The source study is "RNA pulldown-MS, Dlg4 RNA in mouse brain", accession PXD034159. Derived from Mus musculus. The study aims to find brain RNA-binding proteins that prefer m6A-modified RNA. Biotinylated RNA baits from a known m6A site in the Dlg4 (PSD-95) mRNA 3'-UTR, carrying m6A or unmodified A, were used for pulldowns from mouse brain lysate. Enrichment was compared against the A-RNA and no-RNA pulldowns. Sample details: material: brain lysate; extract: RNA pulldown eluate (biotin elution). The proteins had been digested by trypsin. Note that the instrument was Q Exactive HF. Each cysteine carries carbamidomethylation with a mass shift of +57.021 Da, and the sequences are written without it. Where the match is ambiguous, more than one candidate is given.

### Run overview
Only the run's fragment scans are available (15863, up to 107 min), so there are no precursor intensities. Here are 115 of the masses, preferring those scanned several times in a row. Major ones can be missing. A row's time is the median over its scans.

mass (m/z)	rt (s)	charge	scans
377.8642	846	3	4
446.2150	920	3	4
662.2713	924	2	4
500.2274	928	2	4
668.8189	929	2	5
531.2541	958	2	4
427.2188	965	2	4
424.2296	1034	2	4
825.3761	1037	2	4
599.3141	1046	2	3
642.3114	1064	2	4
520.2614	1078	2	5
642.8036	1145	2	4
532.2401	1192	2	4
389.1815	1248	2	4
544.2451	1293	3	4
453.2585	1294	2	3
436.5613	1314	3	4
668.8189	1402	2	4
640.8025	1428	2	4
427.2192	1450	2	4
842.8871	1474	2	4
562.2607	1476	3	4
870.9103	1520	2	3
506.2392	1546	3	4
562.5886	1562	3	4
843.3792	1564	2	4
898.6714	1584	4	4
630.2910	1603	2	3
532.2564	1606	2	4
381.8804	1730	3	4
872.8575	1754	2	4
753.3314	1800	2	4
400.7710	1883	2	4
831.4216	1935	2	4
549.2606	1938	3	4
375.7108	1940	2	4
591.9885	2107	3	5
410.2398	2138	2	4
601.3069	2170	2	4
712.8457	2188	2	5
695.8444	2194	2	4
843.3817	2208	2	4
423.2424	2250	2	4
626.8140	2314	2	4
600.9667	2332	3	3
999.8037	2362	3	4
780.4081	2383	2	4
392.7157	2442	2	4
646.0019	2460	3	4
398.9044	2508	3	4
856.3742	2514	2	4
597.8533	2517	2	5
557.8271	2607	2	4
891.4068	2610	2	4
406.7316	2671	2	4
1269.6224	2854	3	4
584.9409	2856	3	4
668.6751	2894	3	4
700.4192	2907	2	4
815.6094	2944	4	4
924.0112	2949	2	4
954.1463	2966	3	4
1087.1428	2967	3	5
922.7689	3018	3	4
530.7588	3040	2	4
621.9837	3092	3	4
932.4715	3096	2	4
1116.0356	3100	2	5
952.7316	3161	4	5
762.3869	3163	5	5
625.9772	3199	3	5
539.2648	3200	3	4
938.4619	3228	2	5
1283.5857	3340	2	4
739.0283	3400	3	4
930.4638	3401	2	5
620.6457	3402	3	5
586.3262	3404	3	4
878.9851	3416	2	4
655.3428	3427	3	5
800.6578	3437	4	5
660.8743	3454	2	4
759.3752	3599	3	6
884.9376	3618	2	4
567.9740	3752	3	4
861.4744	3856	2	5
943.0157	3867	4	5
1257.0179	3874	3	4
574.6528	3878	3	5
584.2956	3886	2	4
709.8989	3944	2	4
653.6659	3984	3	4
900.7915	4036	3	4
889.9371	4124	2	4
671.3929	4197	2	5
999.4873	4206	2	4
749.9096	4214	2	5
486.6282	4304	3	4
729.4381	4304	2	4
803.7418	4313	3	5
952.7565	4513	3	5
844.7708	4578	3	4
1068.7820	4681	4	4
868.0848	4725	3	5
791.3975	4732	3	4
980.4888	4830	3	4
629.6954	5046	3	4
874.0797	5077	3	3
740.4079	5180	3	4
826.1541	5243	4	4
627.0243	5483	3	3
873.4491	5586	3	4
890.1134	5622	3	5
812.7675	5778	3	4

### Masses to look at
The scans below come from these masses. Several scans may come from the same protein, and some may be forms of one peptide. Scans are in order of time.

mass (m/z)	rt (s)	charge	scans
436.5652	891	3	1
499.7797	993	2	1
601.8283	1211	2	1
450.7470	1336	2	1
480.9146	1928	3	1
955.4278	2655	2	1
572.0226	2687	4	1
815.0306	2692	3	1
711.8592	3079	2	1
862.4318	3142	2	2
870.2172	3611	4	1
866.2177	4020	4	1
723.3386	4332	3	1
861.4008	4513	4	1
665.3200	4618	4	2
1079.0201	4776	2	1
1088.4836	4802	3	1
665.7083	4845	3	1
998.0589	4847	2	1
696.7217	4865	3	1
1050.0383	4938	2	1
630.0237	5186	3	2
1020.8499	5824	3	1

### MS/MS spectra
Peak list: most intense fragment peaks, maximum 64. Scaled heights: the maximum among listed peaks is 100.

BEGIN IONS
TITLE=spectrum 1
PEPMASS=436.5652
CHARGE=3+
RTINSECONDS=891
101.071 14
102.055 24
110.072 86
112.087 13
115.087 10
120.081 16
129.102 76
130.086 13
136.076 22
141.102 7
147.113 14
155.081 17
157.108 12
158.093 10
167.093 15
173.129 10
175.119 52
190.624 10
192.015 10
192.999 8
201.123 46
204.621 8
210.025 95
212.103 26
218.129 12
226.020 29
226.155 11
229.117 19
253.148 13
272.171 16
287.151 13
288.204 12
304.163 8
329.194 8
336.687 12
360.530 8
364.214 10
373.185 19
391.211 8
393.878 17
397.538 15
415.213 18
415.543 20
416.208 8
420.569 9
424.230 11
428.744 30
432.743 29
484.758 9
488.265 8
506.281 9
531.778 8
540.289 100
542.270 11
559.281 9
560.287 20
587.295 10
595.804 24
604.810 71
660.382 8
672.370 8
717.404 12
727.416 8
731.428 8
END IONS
Explained peaks: y1 = 175.12, y2 = 272.17, y6 = 727.42, y6++ = 364.21, y7++ = 432.74, y9++ = 540.29, y9+++ = 360.53, y10++ = 604.81, b2 = 229.12, y1-H2O = 157.11, y1-NH3 = 158.09, y7-NH3++ = 424.23, y9-NH3++ = 531.78, y10-H2O++ = 595.80, a2 = 201.12, Imm-Q = 101.07, Imm-E = 102.06, Imm-H = 110.07, Imm-R-NH3 = 112.09
Putative peptide: VESQHGIERPR [99%]
From: Protein piccolo (Pclo, Q9QYX7)

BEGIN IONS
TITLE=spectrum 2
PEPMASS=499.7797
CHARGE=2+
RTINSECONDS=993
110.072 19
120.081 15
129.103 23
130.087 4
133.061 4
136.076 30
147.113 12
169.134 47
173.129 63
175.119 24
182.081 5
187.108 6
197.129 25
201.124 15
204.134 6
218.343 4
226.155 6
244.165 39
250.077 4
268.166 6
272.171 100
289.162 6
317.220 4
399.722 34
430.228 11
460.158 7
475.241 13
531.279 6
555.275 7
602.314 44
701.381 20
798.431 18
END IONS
Explained peaks: y1 = 147.11, y2 = 244.17, y4 = 430.23, y5 = 531.28, y6 = 602.31, y7 = 701.38, y8 = 798.43, y8++ = 399.72, b2 = 201.12, y1-H2O = 129.10, y1-NH3 = 130.09, y2-H2O = 226.16, a2 = 173.13, internal-PV-CO = 169.13, internal-PV = 197.13, internal-PVA = 268.17, internal-PVATGE = 555.28
Putative peptide: SLPVATGEPK [99%]
From: N-terminal EF-hand calcium-binding protein 2 (Necab2, Q91ZP9)

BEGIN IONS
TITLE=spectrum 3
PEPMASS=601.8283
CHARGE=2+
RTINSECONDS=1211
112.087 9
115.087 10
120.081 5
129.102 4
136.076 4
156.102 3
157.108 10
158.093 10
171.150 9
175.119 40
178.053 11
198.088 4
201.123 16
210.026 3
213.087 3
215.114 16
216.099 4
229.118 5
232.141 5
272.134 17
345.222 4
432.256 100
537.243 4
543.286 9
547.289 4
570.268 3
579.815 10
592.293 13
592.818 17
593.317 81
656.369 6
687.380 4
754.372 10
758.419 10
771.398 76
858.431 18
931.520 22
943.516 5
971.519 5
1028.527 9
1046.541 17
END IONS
Explained peaks: y1 = 175.12, y2 = 232.14, y3 = 345.22, y4 = 432.26, b7 = 771.40, b8 = 858.43, b9 = 971.52, b10 = 1028.53, y1-H2O = 157.11, y1-NH3 = 158.09, y2-NH3 = 215.11, b7-NH3 = 754.37, a9 = 943.52, p-H2O++ = 592.82, p-NH3++ = 593.32, internal-TV = 201.12, internal-LD = 229.12, Imm-R-NH3 = 112.09
Putative peptide: ELDTVRGSLGR [90%]
From: FYVE and coiled-coil domain-containing protein 1 (Fyco1, Q8VDC1)

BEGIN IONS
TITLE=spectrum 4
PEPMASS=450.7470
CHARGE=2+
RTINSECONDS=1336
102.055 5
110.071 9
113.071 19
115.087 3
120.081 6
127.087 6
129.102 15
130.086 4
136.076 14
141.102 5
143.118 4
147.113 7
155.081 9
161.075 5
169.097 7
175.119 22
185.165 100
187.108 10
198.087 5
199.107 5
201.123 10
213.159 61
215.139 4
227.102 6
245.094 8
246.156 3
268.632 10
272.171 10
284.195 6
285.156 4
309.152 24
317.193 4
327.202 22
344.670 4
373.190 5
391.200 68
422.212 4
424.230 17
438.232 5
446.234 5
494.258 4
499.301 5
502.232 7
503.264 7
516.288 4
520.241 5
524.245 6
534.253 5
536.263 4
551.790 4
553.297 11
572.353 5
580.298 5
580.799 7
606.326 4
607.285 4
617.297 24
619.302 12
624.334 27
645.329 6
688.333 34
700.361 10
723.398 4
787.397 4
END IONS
Explained peaks: y1 = 147.11, y3 = 391.20, y4 = 520.24, y5 = 617.30, y5++ = 309.15, y6 = 688.33, y6++ = 344.67, y7 = 787.40, b2 = 213.16, b3 = 284.20, y1-H2O = 129.10, y1-NH3 = 130.09, y3-CH4SO = 327.20, y3-H2O = 373.19, y4-H2O = 502.23, y5-CH4SO = 553.30, y6-CH4SO = 624.33, y7-CH4SO = 723.40, a2 = 185.17, internal-AP-CO = 141.10, internal-AP = 169.10, internal-PE-CO = 199.11, internal-PE = 227.10, internal-PM[Oxidation] = 245.09, Imm-E = 102.06
Putative peptide: LVAPEPM[Oxidation]K [99%]
From: N-terminal EF-hand calcium-binding protein 2 (Necab2, Q91ZP9)

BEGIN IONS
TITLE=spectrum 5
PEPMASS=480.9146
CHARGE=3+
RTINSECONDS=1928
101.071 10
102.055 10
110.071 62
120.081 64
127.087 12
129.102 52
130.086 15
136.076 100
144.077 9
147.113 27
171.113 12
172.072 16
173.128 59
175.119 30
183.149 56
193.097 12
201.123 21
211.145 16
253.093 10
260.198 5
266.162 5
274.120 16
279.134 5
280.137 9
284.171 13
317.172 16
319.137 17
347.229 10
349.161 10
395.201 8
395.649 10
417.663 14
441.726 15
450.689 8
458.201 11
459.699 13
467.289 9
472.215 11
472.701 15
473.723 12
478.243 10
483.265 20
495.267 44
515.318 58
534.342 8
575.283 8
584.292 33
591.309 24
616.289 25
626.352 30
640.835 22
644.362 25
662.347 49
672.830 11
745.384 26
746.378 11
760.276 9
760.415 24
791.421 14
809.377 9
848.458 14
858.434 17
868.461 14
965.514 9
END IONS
Explained peaks: y1 = 147.11, y2 = 284.17, y4 = 495.27, y7 = 868.46, y8 = 965.51, y8++ = 483.27, y1-H2O = 129.10, y1-NH3 = 130.09, y2-H2O = 266.16, y4-NH3 = 478.24, b5-H2O = 458.20, a2 = 193.10, internal-PNH = 349.16, Imm-H = 110.07, Imm-Y = 136.08
Putative peptide: YGGPTPPYIPNHK [90%]
From: N-terminal EF-hand calcium-binding protein 2 (Necab2, Q91ZP9)

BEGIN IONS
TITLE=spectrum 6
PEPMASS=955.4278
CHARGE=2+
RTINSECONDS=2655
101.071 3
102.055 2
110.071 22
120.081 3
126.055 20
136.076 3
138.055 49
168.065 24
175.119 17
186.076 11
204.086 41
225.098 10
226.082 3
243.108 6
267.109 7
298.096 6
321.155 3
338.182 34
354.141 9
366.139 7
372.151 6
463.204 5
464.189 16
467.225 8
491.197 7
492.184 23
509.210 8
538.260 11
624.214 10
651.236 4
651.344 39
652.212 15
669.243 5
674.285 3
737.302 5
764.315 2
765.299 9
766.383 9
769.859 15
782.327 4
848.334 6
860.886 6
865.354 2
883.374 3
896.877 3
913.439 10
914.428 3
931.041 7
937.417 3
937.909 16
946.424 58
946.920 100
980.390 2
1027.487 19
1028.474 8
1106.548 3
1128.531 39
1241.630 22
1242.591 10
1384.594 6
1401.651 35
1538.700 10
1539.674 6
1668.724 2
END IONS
Explained peaks: y1 = 175.12, y2 = 338.18, y3 = 467.23, y4 = 538.26, y5 = 651.34, y6 = 766.38, y7 = 913.44, y8 = 1027.49, y9 = 1128.53, y10 = 1241.63, y11 = 1401.65, y12 = 1538.70, y12++ = 769.86, b2 = 243.11, b3 = 372.15, b4 = 509.21, b5 = 669.24, b6 = 782.33, b7 = 883.37, y2-NH3 = 321.16, b2-H2O = 225.10, b2-NH3 = 226.08, b3-H2O = 354.14, b4-H2O = 491.20, b4-NH3 = 492.18, b5-H2O = 651.24, b5-NH3 = 652.21, b6-H2O = 764.32, b6-NH3 = 765.30, b7-H2O = 865.35, b8-NH3 = 980.39, a1 = 101.07, p-H2O++ = 946.42, p-NH3++ = 946.92, internal-EH = 267.11, internal-HC = 298.10, Imm-E = 102.06, Imm-H = 110.07, Imm-F = 120.08, Imm-Y = 136.08
Putative peptide: QNEHCLTNFDLAEYR [99%]
From: Unconventional myosin-Va (Myo5a, Q99104)

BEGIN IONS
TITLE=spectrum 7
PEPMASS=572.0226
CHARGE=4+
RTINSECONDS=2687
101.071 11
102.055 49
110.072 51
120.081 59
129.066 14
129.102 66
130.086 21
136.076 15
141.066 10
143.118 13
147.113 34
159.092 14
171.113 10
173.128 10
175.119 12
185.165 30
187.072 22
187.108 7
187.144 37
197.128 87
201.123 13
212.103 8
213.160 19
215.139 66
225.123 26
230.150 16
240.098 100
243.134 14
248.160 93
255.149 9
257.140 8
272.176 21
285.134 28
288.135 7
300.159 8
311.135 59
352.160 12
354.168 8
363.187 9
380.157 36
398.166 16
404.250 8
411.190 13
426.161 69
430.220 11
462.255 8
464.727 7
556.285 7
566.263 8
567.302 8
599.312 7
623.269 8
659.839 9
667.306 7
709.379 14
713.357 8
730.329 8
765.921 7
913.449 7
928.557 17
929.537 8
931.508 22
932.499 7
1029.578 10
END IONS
Explained peaks: y1 = 147.11, y2 = 248.16, y3 = 363.19, y4 = 462.26, y5 = 599.31, y5++ = 300.16, y6 = 713.36, y8++ = 464.73, y11++ = 623.27, y13++ = 730.33, b2 = 243.13, y1-H2O = 129.10, y1-NH3 = 130.09, y2-H2O = 230.15, b2-H2O = 225.12, b3-H2O = 354.17, b4-H2O = 411.19, a1 = 102.06, a2 = 215.14, internal-HVD = 352.16, Imm-H = 110.07, Imm-F = 120.08
Putative peptide: ELEGLFHTIDSDNTNHVDTK [99%]
From: N-terminal EF-hand calcium-binding protein 2 (Necab2, Q91ZP9)

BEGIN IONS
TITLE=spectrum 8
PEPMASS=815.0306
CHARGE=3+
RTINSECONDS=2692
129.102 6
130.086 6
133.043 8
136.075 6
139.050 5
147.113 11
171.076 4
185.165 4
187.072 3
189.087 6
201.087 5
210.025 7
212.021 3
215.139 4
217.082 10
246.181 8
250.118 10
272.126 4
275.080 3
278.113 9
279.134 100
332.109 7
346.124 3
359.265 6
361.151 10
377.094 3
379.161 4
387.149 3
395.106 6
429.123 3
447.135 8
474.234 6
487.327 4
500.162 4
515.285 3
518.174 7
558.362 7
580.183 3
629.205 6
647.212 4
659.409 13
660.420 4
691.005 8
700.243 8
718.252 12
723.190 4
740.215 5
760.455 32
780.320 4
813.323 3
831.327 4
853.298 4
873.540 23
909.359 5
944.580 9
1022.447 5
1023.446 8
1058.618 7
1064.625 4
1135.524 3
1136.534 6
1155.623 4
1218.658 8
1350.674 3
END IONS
Explained peaks: y1 = 147.11, y2 = 246.18, y3 = 359.27, y4 = 487.33, y5 = 558.36, y6 = 659.41, y7 = 760.46, y8 = 873.54, y9 = 944.58, y10 = 1058.62, y11 = 1218.66, b2 = 217.08, b3 = 332.11, b4 = 447.14, b5 = 518.17, b6 = 647.21, b7 = 718.25, y1-H2O = 129.10, y1-NH3 = 130.09, b4-H2O = 429.12, b5-H2O = 500.16, b6-H2O = 629.21, b7-H2O = 700.24, b8-H2O = 813.32, a2 = 189.09, internal-DA = 187.07, internal-AE = 201.09, internal-LT = 215.14, internal-AEA = 272.13, internal-CN = 275.08, internal-ICS = 361.15, internal-CSM[Oxidation]-H2O = 377.09, internal-DAEA = 387.15, internal-CSM[Oxidation] = 395.11, Imm-C(cam) = 133.04
Putative peptide: TDDDAEAICSM[Oxidation]CNALTTAQIVK [99%]
From: Unconventional myosin-Va (Myo5a, Q99104)

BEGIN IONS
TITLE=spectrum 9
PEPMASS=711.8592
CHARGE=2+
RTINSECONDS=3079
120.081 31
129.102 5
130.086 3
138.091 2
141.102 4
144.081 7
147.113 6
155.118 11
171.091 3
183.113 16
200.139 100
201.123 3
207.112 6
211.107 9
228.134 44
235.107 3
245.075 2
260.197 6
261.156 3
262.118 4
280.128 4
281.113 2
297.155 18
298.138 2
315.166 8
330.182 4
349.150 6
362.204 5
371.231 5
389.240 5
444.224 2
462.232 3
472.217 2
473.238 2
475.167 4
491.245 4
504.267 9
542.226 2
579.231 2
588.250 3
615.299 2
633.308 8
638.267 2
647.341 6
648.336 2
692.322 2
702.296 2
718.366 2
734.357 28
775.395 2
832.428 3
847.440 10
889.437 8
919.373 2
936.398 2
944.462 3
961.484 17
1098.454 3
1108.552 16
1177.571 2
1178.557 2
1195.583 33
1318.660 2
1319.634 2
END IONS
Explained peaks: y1 = 147.11, y2 = 260.20, y3 = 389.24, y4 = 504.27, y5 = 633.31, y6 = 734.36, y7 = 847.44, y8 = 961.48, y9 = 1108.55, y10 = 1195.58, b2 = 228.13, b3 = 315.17, b4 = 462.23, y1-H2O = 129.10, y1-NH3 = 130.09, y3-H2O = 371.23, y5-H2O = 615.30, y8-NH3 = 944.46, y10-H2O = 1177.57, y10-NH3 = 1178.56, b2-NH3 = 211.11, b3-H2O = 297.16, b3-NH3 = 298.14, b4-H2O = 444.22, a2 = 200.14, internal-LS-H2O = 183.11, internal-LS = 201.12, internal-SF-CO = 207.11, internal-SF = 235.11, internal-ED = 245.08, internal-FN = 262.12, internal-SFN = 349.15, internal-TEDE = 475.17, Imm-F = 120.08
Putative peptide: NLSFNITEDELK [99%]
From: Nucleolin (Ncl, P09405)

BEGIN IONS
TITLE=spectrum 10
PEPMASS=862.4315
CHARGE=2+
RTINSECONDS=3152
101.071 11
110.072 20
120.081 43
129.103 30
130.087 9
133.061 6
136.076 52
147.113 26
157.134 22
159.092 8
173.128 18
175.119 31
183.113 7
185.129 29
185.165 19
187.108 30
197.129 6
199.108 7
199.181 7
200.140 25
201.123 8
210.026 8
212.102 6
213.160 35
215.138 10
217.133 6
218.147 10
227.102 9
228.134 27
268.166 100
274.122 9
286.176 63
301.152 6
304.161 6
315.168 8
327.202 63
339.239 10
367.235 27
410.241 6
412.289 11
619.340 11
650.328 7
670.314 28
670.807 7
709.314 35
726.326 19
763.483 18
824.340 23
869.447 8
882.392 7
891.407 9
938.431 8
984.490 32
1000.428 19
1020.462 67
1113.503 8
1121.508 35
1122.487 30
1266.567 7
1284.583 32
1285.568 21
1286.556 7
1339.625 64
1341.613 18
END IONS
Explained peaks: y1 = 175.12, y2 = 304.16, y5 = 709.31, y6 = 824.34, y8 = 1020.46, y9 = 1121.51, y10 = 1284.58, b2 = 213.16, b3 = 327.20, y10-H2O = 1266.57, a2 = 185.17, Imm-F = 120.08, Imm-Y = 136.08
Putative peptide: VLNLYTPVN[Deamidated]EFEER [99%]
From: Unconventional myosin-Va (Myo5a, Q99104)

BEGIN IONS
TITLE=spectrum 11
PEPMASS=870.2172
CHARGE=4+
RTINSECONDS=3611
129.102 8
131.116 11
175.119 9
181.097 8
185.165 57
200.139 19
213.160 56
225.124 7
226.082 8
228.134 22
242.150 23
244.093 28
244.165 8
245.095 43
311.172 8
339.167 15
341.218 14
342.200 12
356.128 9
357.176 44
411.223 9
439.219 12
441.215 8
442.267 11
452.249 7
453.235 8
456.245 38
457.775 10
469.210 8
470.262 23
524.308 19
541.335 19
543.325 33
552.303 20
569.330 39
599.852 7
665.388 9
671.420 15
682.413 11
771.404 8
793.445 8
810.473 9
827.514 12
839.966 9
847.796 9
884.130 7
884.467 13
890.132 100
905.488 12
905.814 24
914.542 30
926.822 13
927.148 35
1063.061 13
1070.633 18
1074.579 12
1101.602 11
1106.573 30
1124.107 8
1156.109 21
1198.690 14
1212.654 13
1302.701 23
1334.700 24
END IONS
Explained peaks: y1 = 175.12, y5 = 543.33, y6 = 671.42, y8 = 827.51, y9 = 914.54, y9++ = 457.78, y11 = 1070.63, y12 = 1198.69, y12++ = 599.85, y16++ = 839.97, y20++ = 1063.06, y21++ = 1106.57, y22++ = 1156.11, y23++ = 1212.65, y25++ = 1334.70, y25+++ = 890.13, b2 = 213.16, b3 = 342.20, b4 = 456.25, b5 = 569.33, b6 = 682.41, b7 = 810.47, y21-CH4SO++ = 1074.58, y22-CH4SO++ = 1124.11, y25-CH4SO++ = 1302.70, b4-NH3 = 439.22, b5-NH3 = 552.30, b6-NH3 = 665.39, b7-NH3 = 793.45, a2 = 185.17, a5 = 541.34, internal-NI-CO = 200.14, internal-EN-H2O = 226.08, internal-NI = 228.13, internal-LQ = 242.15, internal-EN = 244.09, internal-PM[Oxidation] = 245.10, internal-LEN-H2O = 339.17, internal-NIL = 341.22, internal-LEN = 357.18, internal-LENI = 470.26
Putative peptide: VLENILQPM[Oxidation]IVSGM[Oxidation]LEHETIQGVSGVKPTGLR [99%]
From: Unconventional myosin-Va (Myo5a, Q99104)

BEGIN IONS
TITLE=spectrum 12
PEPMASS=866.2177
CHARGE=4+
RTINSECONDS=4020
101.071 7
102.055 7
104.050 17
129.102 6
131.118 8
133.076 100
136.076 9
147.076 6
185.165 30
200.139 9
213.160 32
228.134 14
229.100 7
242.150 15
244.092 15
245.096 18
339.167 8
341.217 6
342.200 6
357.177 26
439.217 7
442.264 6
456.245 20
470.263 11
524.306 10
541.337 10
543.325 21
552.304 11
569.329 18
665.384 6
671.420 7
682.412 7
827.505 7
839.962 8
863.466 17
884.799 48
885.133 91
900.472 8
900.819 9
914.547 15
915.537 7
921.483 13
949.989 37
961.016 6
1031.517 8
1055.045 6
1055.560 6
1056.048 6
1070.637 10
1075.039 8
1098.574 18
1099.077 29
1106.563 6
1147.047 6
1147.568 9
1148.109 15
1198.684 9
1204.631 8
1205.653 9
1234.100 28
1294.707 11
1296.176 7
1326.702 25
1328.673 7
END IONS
Against scan 11, the neutral mass is about 16.00 Da lighter. Shared peaks include scan 11's b6, y5, y6, y8, y9, y11, y12 and y16++. Shifted by that mass, divided by the ion's charge: that scan's y20++ to 1055.05, y21++ to 1098.57, y22++ to 1148.11, y23++ to 1204.63, y25++ to 1326.70.
Explained peaks: y5 = 543.33, y6 = 671.42, y8 = 827.51, y9 = 914.55, y11 = 1070.64, y12 = 1198.68, y16++ = 839.96, y20++ = 1055.05, y21++ = 1098.57, y22++ = 1148.11, y23++ = 1204.63, y25++ = 1326.70, y25+++ = 884.80, b2 = 213.16, b3 = 342.20, b4 = 456.25, b5 = 569.33, b6 = 682.41, b17++ = 961.02, b4-NH3 = 439.22, b5-NH3 = 552.30, b6-NH3 = 665.38, a2 = 185.17, a5 = 541.34, internal-LEN-H2O = 339.17, internal-NIL = 341.22, internal-LEN = 357.18, internal-LENI = 470.26, Imm-Q = 101.07, Imm-E = 102.06, y25+++ iso1 = 885.13, y21++ iso1 = 1099.08
Putative peptide: VLENILQPM[Oxidation]IVSGMLEHETIQGVSGVKPTGLR [99%]
From: Unconventional myosin-Va (Myo5a, Q99104)

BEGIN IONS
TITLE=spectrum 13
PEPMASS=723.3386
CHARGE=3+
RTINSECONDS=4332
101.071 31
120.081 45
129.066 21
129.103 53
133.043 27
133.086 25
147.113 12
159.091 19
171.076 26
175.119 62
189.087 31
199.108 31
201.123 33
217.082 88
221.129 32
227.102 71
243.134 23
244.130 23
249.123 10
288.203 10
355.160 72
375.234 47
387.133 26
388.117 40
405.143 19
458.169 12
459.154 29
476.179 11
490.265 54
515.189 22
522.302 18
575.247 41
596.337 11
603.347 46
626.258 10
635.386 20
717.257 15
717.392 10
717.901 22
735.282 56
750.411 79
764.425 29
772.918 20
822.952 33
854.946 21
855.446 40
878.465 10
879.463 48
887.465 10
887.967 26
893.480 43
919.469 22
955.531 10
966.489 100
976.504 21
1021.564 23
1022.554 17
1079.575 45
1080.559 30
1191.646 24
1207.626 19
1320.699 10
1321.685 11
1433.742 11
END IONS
Explained peaks: y1 = 175.12, y2 = 288.20, y3 = 375.23, y4 = 490.27, y5 = 603.35, y6 = 750.41, y7 = 879.46, y8 = 966.49, y9 = 1079.58, y10 = 1207.63, y12 = 1433.74, b3 = 405.14, b4 = 476.18, b5 = 575.25, b6 = 735.28, b3-H2O = 387.13, b3-NH3 = 388.12, b4-H2O = 458.17, b4-NH3 = 459.15, b6-H2O = 717.26, a1 = 101.07, internal-SE-CO = 189.09, internal-PE-CO = 199.11, internal-LS = 201.12, internal-SE = 217.08, internal-PE = 227.10, internal-PEQ = 355.16, internal-CPEQ = 515.19, Imm-F = 120.08, Imm-C(cam) = 133.04
Putative peptide: QEM[Oxidation]AVCPEQLSEFLDSLR [99%]
From: N-terminal EF-hand calcium-binding protein 2 (Necab2, Q91ZP9)

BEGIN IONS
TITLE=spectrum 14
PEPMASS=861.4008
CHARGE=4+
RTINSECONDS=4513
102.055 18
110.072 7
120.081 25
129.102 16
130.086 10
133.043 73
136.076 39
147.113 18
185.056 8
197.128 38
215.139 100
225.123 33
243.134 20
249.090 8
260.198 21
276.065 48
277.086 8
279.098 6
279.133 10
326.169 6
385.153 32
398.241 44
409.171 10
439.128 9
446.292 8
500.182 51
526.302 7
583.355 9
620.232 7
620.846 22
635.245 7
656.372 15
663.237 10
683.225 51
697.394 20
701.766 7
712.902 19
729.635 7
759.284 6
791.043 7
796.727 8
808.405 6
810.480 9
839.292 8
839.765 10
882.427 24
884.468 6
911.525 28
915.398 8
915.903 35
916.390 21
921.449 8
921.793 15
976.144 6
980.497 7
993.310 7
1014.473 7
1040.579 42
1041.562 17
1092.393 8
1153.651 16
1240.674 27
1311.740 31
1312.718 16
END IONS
Explained peaks: y1 = 147.11, y2 = 260.20, y4 = 446.29, y5 = 583.36, y6 = 697.39, y7 = 810.48, y8 = 911.53, y9 = 1040.58, y10 = 1153.65, y11 = 1240.67, y11++ = 620.85, y12 = 1311.74, y12++ = 656.37, y13++ = 712.90, y16++ = 884.47, y24+++ = 921.45, b2 = 243.13, y1-H2O = 129.10, y1-NH3 = 130.09, b2-H2O = 225.12, b3-H2O = 385.15, b4-H2O = 500.18, b5-H2O = 663.24, a1 = 102.06, a2 = 215.14, internal-CD = 276.07, internal-DY = 279.10, internal-CDY = 439.13, Imm-H = 110.07, Imm-F = 120.08, Imm-C(cam) = 133.04, Imm-Y = 136.08
Putative peptide: ELCDYFVEHM[Oxidation]GDYEDVLASLETLNHSVLK [99%]
From: N-terminal EF-hand calcium-binding protein 2 (Necab2, Q91ZP9)

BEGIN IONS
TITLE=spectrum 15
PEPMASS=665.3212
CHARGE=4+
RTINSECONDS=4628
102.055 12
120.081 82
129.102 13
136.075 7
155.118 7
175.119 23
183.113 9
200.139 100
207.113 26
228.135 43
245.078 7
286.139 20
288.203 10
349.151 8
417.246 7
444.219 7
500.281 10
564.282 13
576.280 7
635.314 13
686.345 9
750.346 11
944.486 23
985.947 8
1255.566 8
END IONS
Explained peaks: y1 = 175.12, y2 = 288.20, y3 = 417.25, y4 = 564.28, y5 = 635.31, y6 = 750.35, b2 = 228.14, b5 = 576.28, y4-CH4SO = 500.28, y6-CH4SO = 686.35, a2 = 200.14, internal-ED = 245.08, internal-SFN = 349.15, Imm-E = 102.06, Imm-F = 120.08
Putative peptide: NLSFNITEDELKEVFEDAM[Oxidation]EIR [90%]
From: Nucleolin (Ncl, P09405)

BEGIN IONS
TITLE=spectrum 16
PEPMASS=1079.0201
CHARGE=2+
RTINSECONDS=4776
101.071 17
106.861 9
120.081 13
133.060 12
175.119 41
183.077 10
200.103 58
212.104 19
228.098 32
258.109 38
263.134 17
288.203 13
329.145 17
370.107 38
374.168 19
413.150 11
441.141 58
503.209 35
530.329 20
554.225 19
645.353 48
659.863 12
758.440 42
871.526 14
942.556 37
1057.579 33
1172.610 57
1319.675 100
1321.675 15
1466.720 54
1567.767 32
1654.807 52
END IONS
Explained peaks: y1 = 175.12, y2 = 288.20, y4 = 530.33, y5 = 645.35, y6 = 758.44, y7 = 871.53, y8 = 942.56, y9 = 1057.58, y10 = 1172.61, y11 = 1319.68, y14 = 1654.81, b4 = 374.17, b5 = 503.21, b3-H2O = 228.10, internal-AQ = 200.10, internal-QE = 258.11, internal-AQE = 329.15, Imm-Q = 101.07, Imm-F = 120.08
Putative peptide: SSAQESTFFDDALIDELLR [99%]
From: Synaptojanin-1 (Synj1, Q8CHC4)

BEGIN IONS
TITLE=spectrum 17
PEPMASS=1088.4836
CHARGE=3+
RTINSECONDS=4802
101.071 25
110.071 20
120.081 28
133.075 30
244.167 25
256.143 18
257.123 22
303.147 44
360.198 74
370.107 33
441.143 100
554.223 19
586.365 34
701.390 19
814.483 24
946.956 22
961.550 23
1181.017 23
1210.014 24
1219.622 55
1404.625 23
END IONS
Explained peaks: y3 = 360.20, y5 = 586.37, y6 = 701.39, y7 = 814.48, y8 = 961.55, y10 = 1219.62, y17++ = 946.96, b3 = 257.12, a2 = 101.07, Imm-F = 120.08
Putative peptide: AGQSTEEEM[Oxidation]YN[Deamidated]NETAGPAFEEFLDLLGQR [35%]; alternatively AGQSTEEEM[Oxidation]YNN[Deamidated]ETAGPAFEEFLDLLGQR [35%]; alternatively AGQSTEEEM[Oxidation]YNNETAGPAFEEFLDLLGQR isolated at M+1 [20%]
From: Signal-induced proliferation-associated 1-like protein 2 (Sipa1l2, Q80TE4)

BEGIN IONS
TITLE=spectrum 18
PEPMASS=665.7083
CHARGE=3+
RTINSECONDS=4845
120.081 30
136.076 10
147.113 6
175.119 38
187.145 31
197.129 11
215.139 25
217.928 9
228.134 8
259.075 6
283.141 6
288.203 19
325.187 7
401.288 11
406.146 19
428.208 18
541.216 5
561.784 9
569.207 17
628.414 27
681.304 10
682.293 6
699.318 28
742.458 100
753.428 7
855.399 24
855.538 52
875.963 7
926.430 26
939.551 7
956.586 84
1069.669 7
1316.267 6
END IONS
Explained peaks: y1 = 175.12, y2 = 288.20, y3 = 401.29, y5 = 628.41, y6 = 742.46, y7 = 855.54, y8 = 956.59, y9 = 1069.67, b5 = 699.32, b7 = 855.40, b8 = 926.43, y8-NH3 = 939.55, b2-NH3 = 259.08, b3-NH3 = 406.15, b4-NH3 = 569.21, b5-H2O = 681.30, b5-NH3 = 682.29, internal-IT-CO = 187.15, internal-IT-H2O = 197.13, internal-IT = 215.14, internal-LN = 228.13, Imm-F = 120.08, Imm-Y = 136.08
Putative peptide: QM[Oxidation]FYIVGAITLNNLLLR [99%]
From: Unconventional myosin-Va (Myo5a, Q99104)

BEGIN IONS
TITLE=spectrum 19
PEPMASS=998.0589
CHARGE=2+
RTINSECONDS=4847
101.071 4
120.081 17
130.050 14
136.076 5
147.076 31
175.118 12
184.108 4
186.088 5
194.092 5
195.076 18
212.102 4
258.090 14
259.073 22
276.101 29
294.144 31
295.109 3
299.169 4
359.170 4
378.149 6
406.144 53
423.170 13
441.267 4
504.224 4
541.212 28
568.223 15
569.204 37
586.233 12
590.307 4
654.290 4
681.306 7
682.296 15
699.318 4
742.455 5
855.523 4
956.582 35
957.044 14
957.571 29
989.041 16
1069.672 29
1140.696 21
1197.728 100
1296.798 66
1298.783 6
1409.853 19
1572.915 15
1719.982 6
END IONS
Same neutral mass as scan 18, in a different charge state and at about the same time. Recurring here: that scan's b5, y1, y6, y8 and y9.
Explained peaks: y1 = 175.12, y6 = 742.46, y8 = 956.58, y9 = 1069.67, y10 = 1140.70, y11 = 1197.73, y12 = 1296.80, b2 = 276.10, b3 = 423.17, b4 = 586.23, b5 = 699.32, b2-CH4SO = 212.10, b2-H2O = 258.09, b2-NH3 = 259.07, b3-CH4SO = 359.17, b3-NH3 = 406.14, b4-H2O = 568.22, b4-NH3 = 569.20, b5-H2O = 681.31, b5-NH3 = 682.30, a1 = 101.07, p-H2O++ = 989.04, internal-M[Oxidation]F = 295.11, Imm-F = 120.08, Imm-Y = 136.08
Putative peptide: QM[Oxidation]FYIVGAITLNNLLLR [99%]
From: Unconventional myosin-Va (Myo5a, Q99104)

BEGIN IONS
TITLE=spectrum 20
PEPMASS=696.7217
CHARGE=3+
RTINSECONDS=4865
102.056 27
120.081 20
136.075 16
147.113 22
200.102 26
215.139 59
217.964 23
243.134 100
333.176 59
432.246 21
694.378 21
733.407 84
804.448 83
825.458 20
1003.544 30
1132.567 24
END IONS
Explained peaks: y1 = 147.11, y3 = 333.18, y4 = 432.25, y7 = 733.41, y8 = 804.45, y10 = 1003.54, b2 = 243.13, a2 = 215.14, internal-AQ = 200.10, Imm-E = 102.06
Putative peptide: LESTVLSILEAQASTLVGEK [90%]
From: Protein piccolo (Pclo, Q9QYX7)

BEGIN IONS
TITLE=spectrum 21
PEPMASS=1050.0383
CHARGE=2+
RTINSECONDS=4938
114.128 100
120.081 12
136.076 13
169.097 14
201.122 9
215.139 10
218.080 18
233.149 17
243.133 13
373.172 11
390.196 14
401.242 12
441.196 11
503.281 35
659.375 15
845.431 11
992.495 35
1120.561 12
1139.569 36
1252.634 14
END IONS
Explained peaks: y3 = 390.20, y4 = 503.28, y6 = 659.38, y8 = 845.43, y9 = 992.50, y10 = 1139.57, y11 = 1252.63, b2 = 201.12, y3-NH3 = 373.17, internal-LE-CO = 215.14, internal-LE = 243.13, Imm-F = 120.08
Putative peptide: LSLEEFQLFFADGVLNEK [90%]
From: N-terminal EF-hand calcium-binding protein 2 (Necab2, Q91ZP9)

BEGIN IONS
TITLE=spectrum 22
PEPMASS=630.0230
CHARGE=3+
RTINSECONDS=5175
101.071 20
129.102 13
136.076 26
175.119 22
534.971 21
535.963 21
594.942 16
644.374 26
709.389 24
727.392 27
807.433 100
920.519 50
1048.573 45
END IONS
Explained peaks: y1 = 175.12, y5 = 644.37, y6 = 807.43, y7 = 920.52, y8 = 1048.57, b7 = 727.39, b7-H2O = 709.39, a1 = 101.07, Imm-Y = 136.08
Putative peptide: QVLSDLAIQIYQ[Deamidated]QLVR [20%]; alternatively QVLSDLAIQIYQQ[Deamidated]LVR [20%]
From: Unconventional myosin-Va (Myo5a, Q99104), if the peptide is right

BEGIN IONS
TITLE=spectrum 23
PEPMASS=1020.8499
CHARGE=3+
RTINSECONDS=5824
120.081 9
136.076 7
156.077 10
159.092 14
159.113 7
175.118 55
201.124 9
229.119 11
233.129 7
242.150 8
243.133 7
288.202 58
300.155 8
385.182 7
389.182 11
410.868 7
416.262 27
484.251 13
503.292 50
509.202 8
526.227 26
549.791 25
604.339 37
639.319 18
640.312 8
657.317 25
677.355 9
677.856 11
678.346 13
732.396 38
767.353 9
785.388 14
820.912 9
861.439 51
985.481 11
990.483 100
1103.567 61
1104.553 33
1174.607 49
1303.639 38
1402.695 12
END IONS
Explained peaks: y1 = 175.12, y2 = 288.20, y3 = 416.26, y4 = 503.29, y5 = 604.34, y6 = 732.40, y7 = 861.44, y8 = 990.48, y9 = 1103.57, y10 = 1174.61, y11 = 1303.64, y12 = 1402.70, b6 = 657.32, b9 = 985.48, b5-H2O = 526.23, internal-SL = 201.12, internal-VE = 229.12, internal-QI = 242.15, internal-IE = 243.13, internal-AVE = 300.16, internal-NQIQ = 484.25
Putative peptide: ETANQIQSLLSSVESAVEAIEEQTSQIR [99%]
From: N-terminal EF-hand calcium-binding protein 2 (Necab2, Q91ZP9)

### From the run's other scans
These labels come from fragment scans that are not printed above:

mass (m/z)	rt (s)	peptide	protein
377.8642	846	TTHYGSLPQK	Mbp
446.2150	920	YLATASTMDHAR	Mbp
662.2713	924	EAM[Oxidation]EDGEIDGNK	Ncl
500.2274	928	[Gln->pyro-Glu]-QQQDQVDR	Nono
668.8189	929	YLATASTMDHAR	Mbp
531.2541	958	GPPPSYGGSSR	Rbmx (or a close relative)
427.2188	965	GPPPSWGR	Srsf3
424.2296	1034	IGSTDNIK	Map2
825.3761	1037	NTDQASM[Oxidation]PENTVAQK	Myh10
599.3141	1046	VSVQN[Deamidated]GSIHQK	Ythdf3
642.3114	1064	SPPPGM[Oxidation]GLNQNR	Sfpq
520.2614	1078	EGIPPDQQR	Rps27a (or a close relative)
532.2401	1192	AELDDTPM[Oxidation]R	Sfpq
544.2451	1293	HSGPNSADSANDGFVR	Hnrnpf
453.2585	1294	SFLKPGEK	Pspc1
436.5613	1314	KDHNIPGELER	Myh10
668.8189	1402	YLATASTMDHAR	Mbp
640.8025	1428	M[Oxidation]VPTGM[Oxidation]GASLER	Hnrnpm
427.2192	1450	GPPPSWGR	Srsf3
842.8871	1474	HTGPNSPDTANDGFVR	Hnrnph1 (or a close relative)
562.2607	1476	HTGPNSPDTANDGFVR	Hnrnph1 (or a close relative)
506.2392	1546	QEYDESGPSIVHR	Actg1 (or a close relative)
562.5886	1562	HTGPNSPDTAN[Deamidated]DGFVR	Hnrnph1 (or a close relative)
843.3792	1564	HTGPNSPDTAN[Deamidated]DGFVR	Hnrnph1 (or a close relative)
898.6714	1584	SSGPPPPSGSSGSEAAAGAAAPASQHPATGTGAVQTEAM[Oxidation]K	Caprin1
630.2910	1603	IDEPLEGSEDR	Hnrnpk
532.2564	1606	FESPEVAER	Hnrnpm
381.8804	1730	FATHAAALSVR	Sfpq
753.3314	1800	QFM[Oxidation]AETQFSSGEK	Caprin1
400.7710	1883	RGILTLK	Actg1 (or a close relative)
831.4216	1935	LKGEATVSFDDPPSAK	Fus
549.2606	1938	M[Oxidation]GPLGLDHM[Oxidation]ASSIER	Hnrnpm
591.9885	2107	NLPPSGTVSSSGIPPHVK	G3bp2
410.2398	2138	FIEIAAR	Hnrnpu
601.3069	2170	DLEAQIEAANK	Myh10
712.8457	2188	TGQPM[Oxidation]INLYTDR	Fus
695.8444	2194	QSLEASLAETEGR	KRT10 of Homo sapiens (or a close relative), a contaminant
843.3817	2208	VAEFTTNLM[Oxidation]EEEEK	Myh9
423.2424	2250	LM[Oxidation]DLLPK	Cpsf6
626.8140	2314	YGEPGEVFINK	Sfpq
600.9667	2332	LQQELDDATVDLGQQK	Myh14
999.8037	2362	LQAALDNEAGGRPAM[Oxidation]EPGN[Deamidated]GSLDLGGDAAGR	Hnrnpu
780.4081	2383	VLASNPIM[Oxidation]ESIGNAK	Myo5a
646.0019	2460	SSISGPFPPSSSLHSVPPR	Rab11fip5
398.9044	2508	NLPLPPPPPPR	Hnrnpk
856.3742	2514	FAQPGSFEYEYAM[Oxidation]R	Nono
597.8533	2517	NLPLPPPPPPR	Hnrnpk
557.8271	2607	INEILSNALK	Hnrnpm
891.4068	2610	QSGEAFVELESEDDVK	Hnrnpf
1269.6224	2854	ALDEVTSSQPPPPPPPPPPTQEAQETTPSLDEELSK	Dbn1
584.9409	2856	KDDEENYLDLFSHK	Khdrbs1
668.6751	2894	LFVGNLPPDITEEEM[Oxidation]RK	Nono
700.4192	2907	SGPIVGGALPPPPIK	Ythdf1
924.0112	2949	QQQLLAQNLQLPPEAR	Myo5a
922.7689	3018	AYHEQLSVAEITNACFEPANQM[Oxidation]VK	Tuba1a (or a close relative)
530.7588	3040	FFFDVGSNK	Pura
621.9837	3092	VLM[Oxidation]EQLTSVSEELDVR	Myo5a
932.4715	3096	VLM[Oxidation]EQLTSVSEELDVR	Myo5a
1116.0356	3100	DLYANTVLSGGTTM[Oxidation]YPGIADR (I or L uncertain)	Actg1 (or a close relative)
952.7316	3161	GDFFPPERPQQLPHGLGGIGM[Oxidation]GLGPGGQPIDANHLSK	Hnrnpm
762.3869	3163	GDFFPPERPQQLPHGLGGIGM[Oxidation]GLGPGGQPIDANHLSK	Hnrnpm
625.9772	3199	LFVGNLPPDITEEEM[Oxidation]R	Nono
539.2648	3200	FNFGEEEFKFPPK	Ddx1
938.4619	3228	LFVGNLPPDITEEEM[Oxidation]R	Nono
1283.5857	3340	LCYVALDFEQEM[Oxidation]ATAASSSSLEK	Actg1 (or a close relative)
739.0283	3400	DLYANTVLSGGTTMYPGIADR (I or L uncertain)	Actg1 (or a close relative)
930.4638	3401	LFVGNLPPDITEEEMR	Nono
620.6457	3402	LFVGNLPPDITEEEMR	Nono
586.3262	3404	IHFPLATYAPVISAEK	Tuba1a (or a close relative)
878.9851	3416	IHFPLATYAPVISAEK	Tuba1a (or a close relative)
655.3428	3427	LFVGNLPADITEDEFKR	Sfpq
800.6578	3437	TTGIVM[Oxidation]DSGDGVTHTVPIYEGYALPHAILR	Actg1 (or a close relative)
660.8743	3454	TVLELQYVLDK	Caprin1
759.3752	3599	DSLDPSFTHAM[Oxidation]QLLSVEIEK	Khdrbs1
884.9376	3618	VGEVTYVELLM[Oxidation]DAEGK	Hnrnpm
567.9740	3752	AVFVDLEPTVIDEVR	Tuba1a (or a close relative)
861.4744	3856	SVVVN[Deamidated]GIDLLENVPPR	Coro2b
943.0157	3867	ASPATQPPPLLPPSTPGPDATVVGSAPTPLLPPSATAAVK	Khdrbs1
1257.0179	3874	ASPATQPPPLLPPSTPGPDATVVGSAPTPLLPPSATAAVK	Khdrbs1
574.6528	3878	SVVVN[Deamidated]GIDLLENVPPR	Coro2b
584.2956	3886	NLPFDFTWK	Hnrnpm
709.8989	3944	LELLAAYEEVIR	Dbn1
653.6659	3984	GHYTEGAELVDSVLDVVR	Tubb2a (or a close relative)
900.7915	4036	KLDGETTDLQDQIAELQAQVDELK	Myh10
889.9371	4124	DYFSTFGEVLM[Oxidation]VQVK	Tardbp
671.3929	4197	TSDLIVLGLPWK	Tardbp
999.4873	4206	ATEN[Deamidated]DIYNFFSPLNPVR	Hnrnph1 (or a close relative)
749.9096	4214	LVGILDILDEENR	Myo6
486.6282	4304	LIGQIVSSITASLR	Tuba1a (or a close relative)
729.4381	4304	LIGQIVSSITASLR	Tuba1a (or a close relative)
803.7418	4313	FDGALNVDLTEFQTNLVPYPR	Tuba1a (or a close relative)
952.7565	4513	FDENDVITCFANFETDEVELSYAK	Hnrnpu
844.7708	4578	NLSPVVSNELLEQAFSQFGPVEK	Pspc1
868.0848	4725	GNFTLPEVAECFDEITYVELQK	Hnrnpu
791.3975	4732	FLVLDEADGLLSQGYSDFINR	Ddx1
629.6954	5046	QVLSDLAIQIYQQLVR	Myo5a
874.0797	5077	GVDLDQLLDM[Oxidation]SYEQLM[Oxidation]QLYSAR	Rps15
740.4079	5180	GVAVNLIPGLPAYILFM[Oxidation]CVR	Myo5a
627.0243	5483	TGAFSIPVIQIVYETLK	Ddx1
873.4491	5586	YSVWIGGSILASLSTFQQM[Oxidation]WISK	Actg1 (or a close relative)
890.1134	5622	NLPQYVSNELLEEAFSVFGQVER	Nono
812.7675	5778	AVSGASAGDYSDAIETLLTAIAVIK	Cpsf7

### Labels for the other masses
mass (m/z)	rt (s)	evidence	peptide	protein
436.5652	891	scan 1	VESQHGIERPR	Pclo
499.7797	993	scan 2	SLPVATGEPK	Necab2
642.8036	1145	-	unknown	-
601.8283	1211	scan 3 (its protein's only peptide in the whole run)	ELDTVRGSLGR	Fyco1 (rests on one peptide)
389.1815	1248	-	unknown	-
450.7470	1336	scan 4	LVAPEPM[Oxidation]K	Necab2
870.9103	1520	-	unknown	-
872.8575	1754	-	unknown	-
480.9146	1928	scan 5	YGGPTPPYIPNHK	Necab2
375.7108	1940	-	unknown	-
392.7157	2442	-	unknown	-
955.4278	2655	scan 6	QNEHCLTNFDLAEYR	Myo5a
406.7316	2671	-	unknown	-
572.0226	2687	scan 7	ELEGLFHTIDSDNTNHVDTK	Necab2
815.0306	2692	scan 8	TDDDAEAICSM[Oxidation]CNALTTAQIVK	Myo5a
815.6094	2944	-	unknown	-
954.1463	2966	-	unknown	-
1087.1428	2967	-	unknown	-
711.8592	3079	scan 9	NLSFNITEDELK	Ncl
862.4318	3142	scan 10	VLNLYTPVN[Deamidated]EFEER	Myo5a
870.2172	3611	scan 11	VLENILQPM[Oxidation]IVSGM[Oxidation]LEHETIQGVSGVKPTGLR	Myo5a
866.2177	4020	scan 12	VLENILQPM[Oxidation]IVSGMLEHETIQGVSGVKPTGLR	Myo5a
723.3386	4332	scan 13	QEM[Oxidation]AVCPEQLSEFLDSLR	Necab2
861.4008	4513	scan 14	ELCDYFVEHM[Oxidation]GDYEDVLASLETLNHSVLK	Necab2
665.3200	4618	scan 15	NLSFNITEDELKEVFEDAM[Oxidation]EIR	Ncl
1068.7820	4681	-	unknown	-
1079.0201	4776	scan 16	SSAQESTFFDDALIDELLR	Synj1
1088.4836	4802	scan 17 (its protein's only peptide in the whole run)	AGQSTEEEM[Oxidation]YN[Deamidated]NETAGPAFEEFLDLLGQR (uncertain)	Sipa1l2 (rests on one peptide)
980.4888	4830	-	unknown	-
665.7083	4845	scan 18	QM[Oxidation]FYIVGAITLNNLLLR	Myo5a
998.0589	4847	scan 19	QM[Oxidation]FYIVGAITLNNLLLR	Myo5a
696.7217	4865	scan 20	LESTVLSILEAQASTLVGEK	Pclo
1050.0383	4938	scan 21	LSLEEFQLFFADGVLNEK	Necab2
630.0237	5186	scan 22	QVLSDLAIQIYQ[Deamidated]QLVR (only a guess)	Myo5a, if the peptide is right
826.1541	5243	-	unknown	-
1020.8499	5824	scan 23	ETANQIQSLLSSVESAVEAIEEQTSQIR	Necab2

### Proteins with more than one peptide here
- Scans 1 and 20: 2 peptides of Protein piccolo (Pclo, Q9QYX7). These scans cover residues 1348-1367 and 3775-3785 of its 5068 residues.
- Scans 2, 4, 5, 7, 13, 14, 21 and 23: 8 peptides of N-terminal EF-hand calcium-binding protein 2 (Necab2, Q91ZP9). These scans cover residues 83-149, 175-202, 217-247 and 293-310 of its 389 residues.
- Scans 6, 8, 10, 11, 12, 18 and 19: 5 peptides of Unconventional myosin-Va (Myo5a, Q99104). These scans cover residues 1583-1597, 1614-1645, 1689-1705 and 1758-1793 of its 1853 residues. Scan 22 may belong here too.
- Scans 9 and 15: 2 peptides of Nucleolin (Ncl, P09405). These scans cover residues 401-422 of its 707 residues.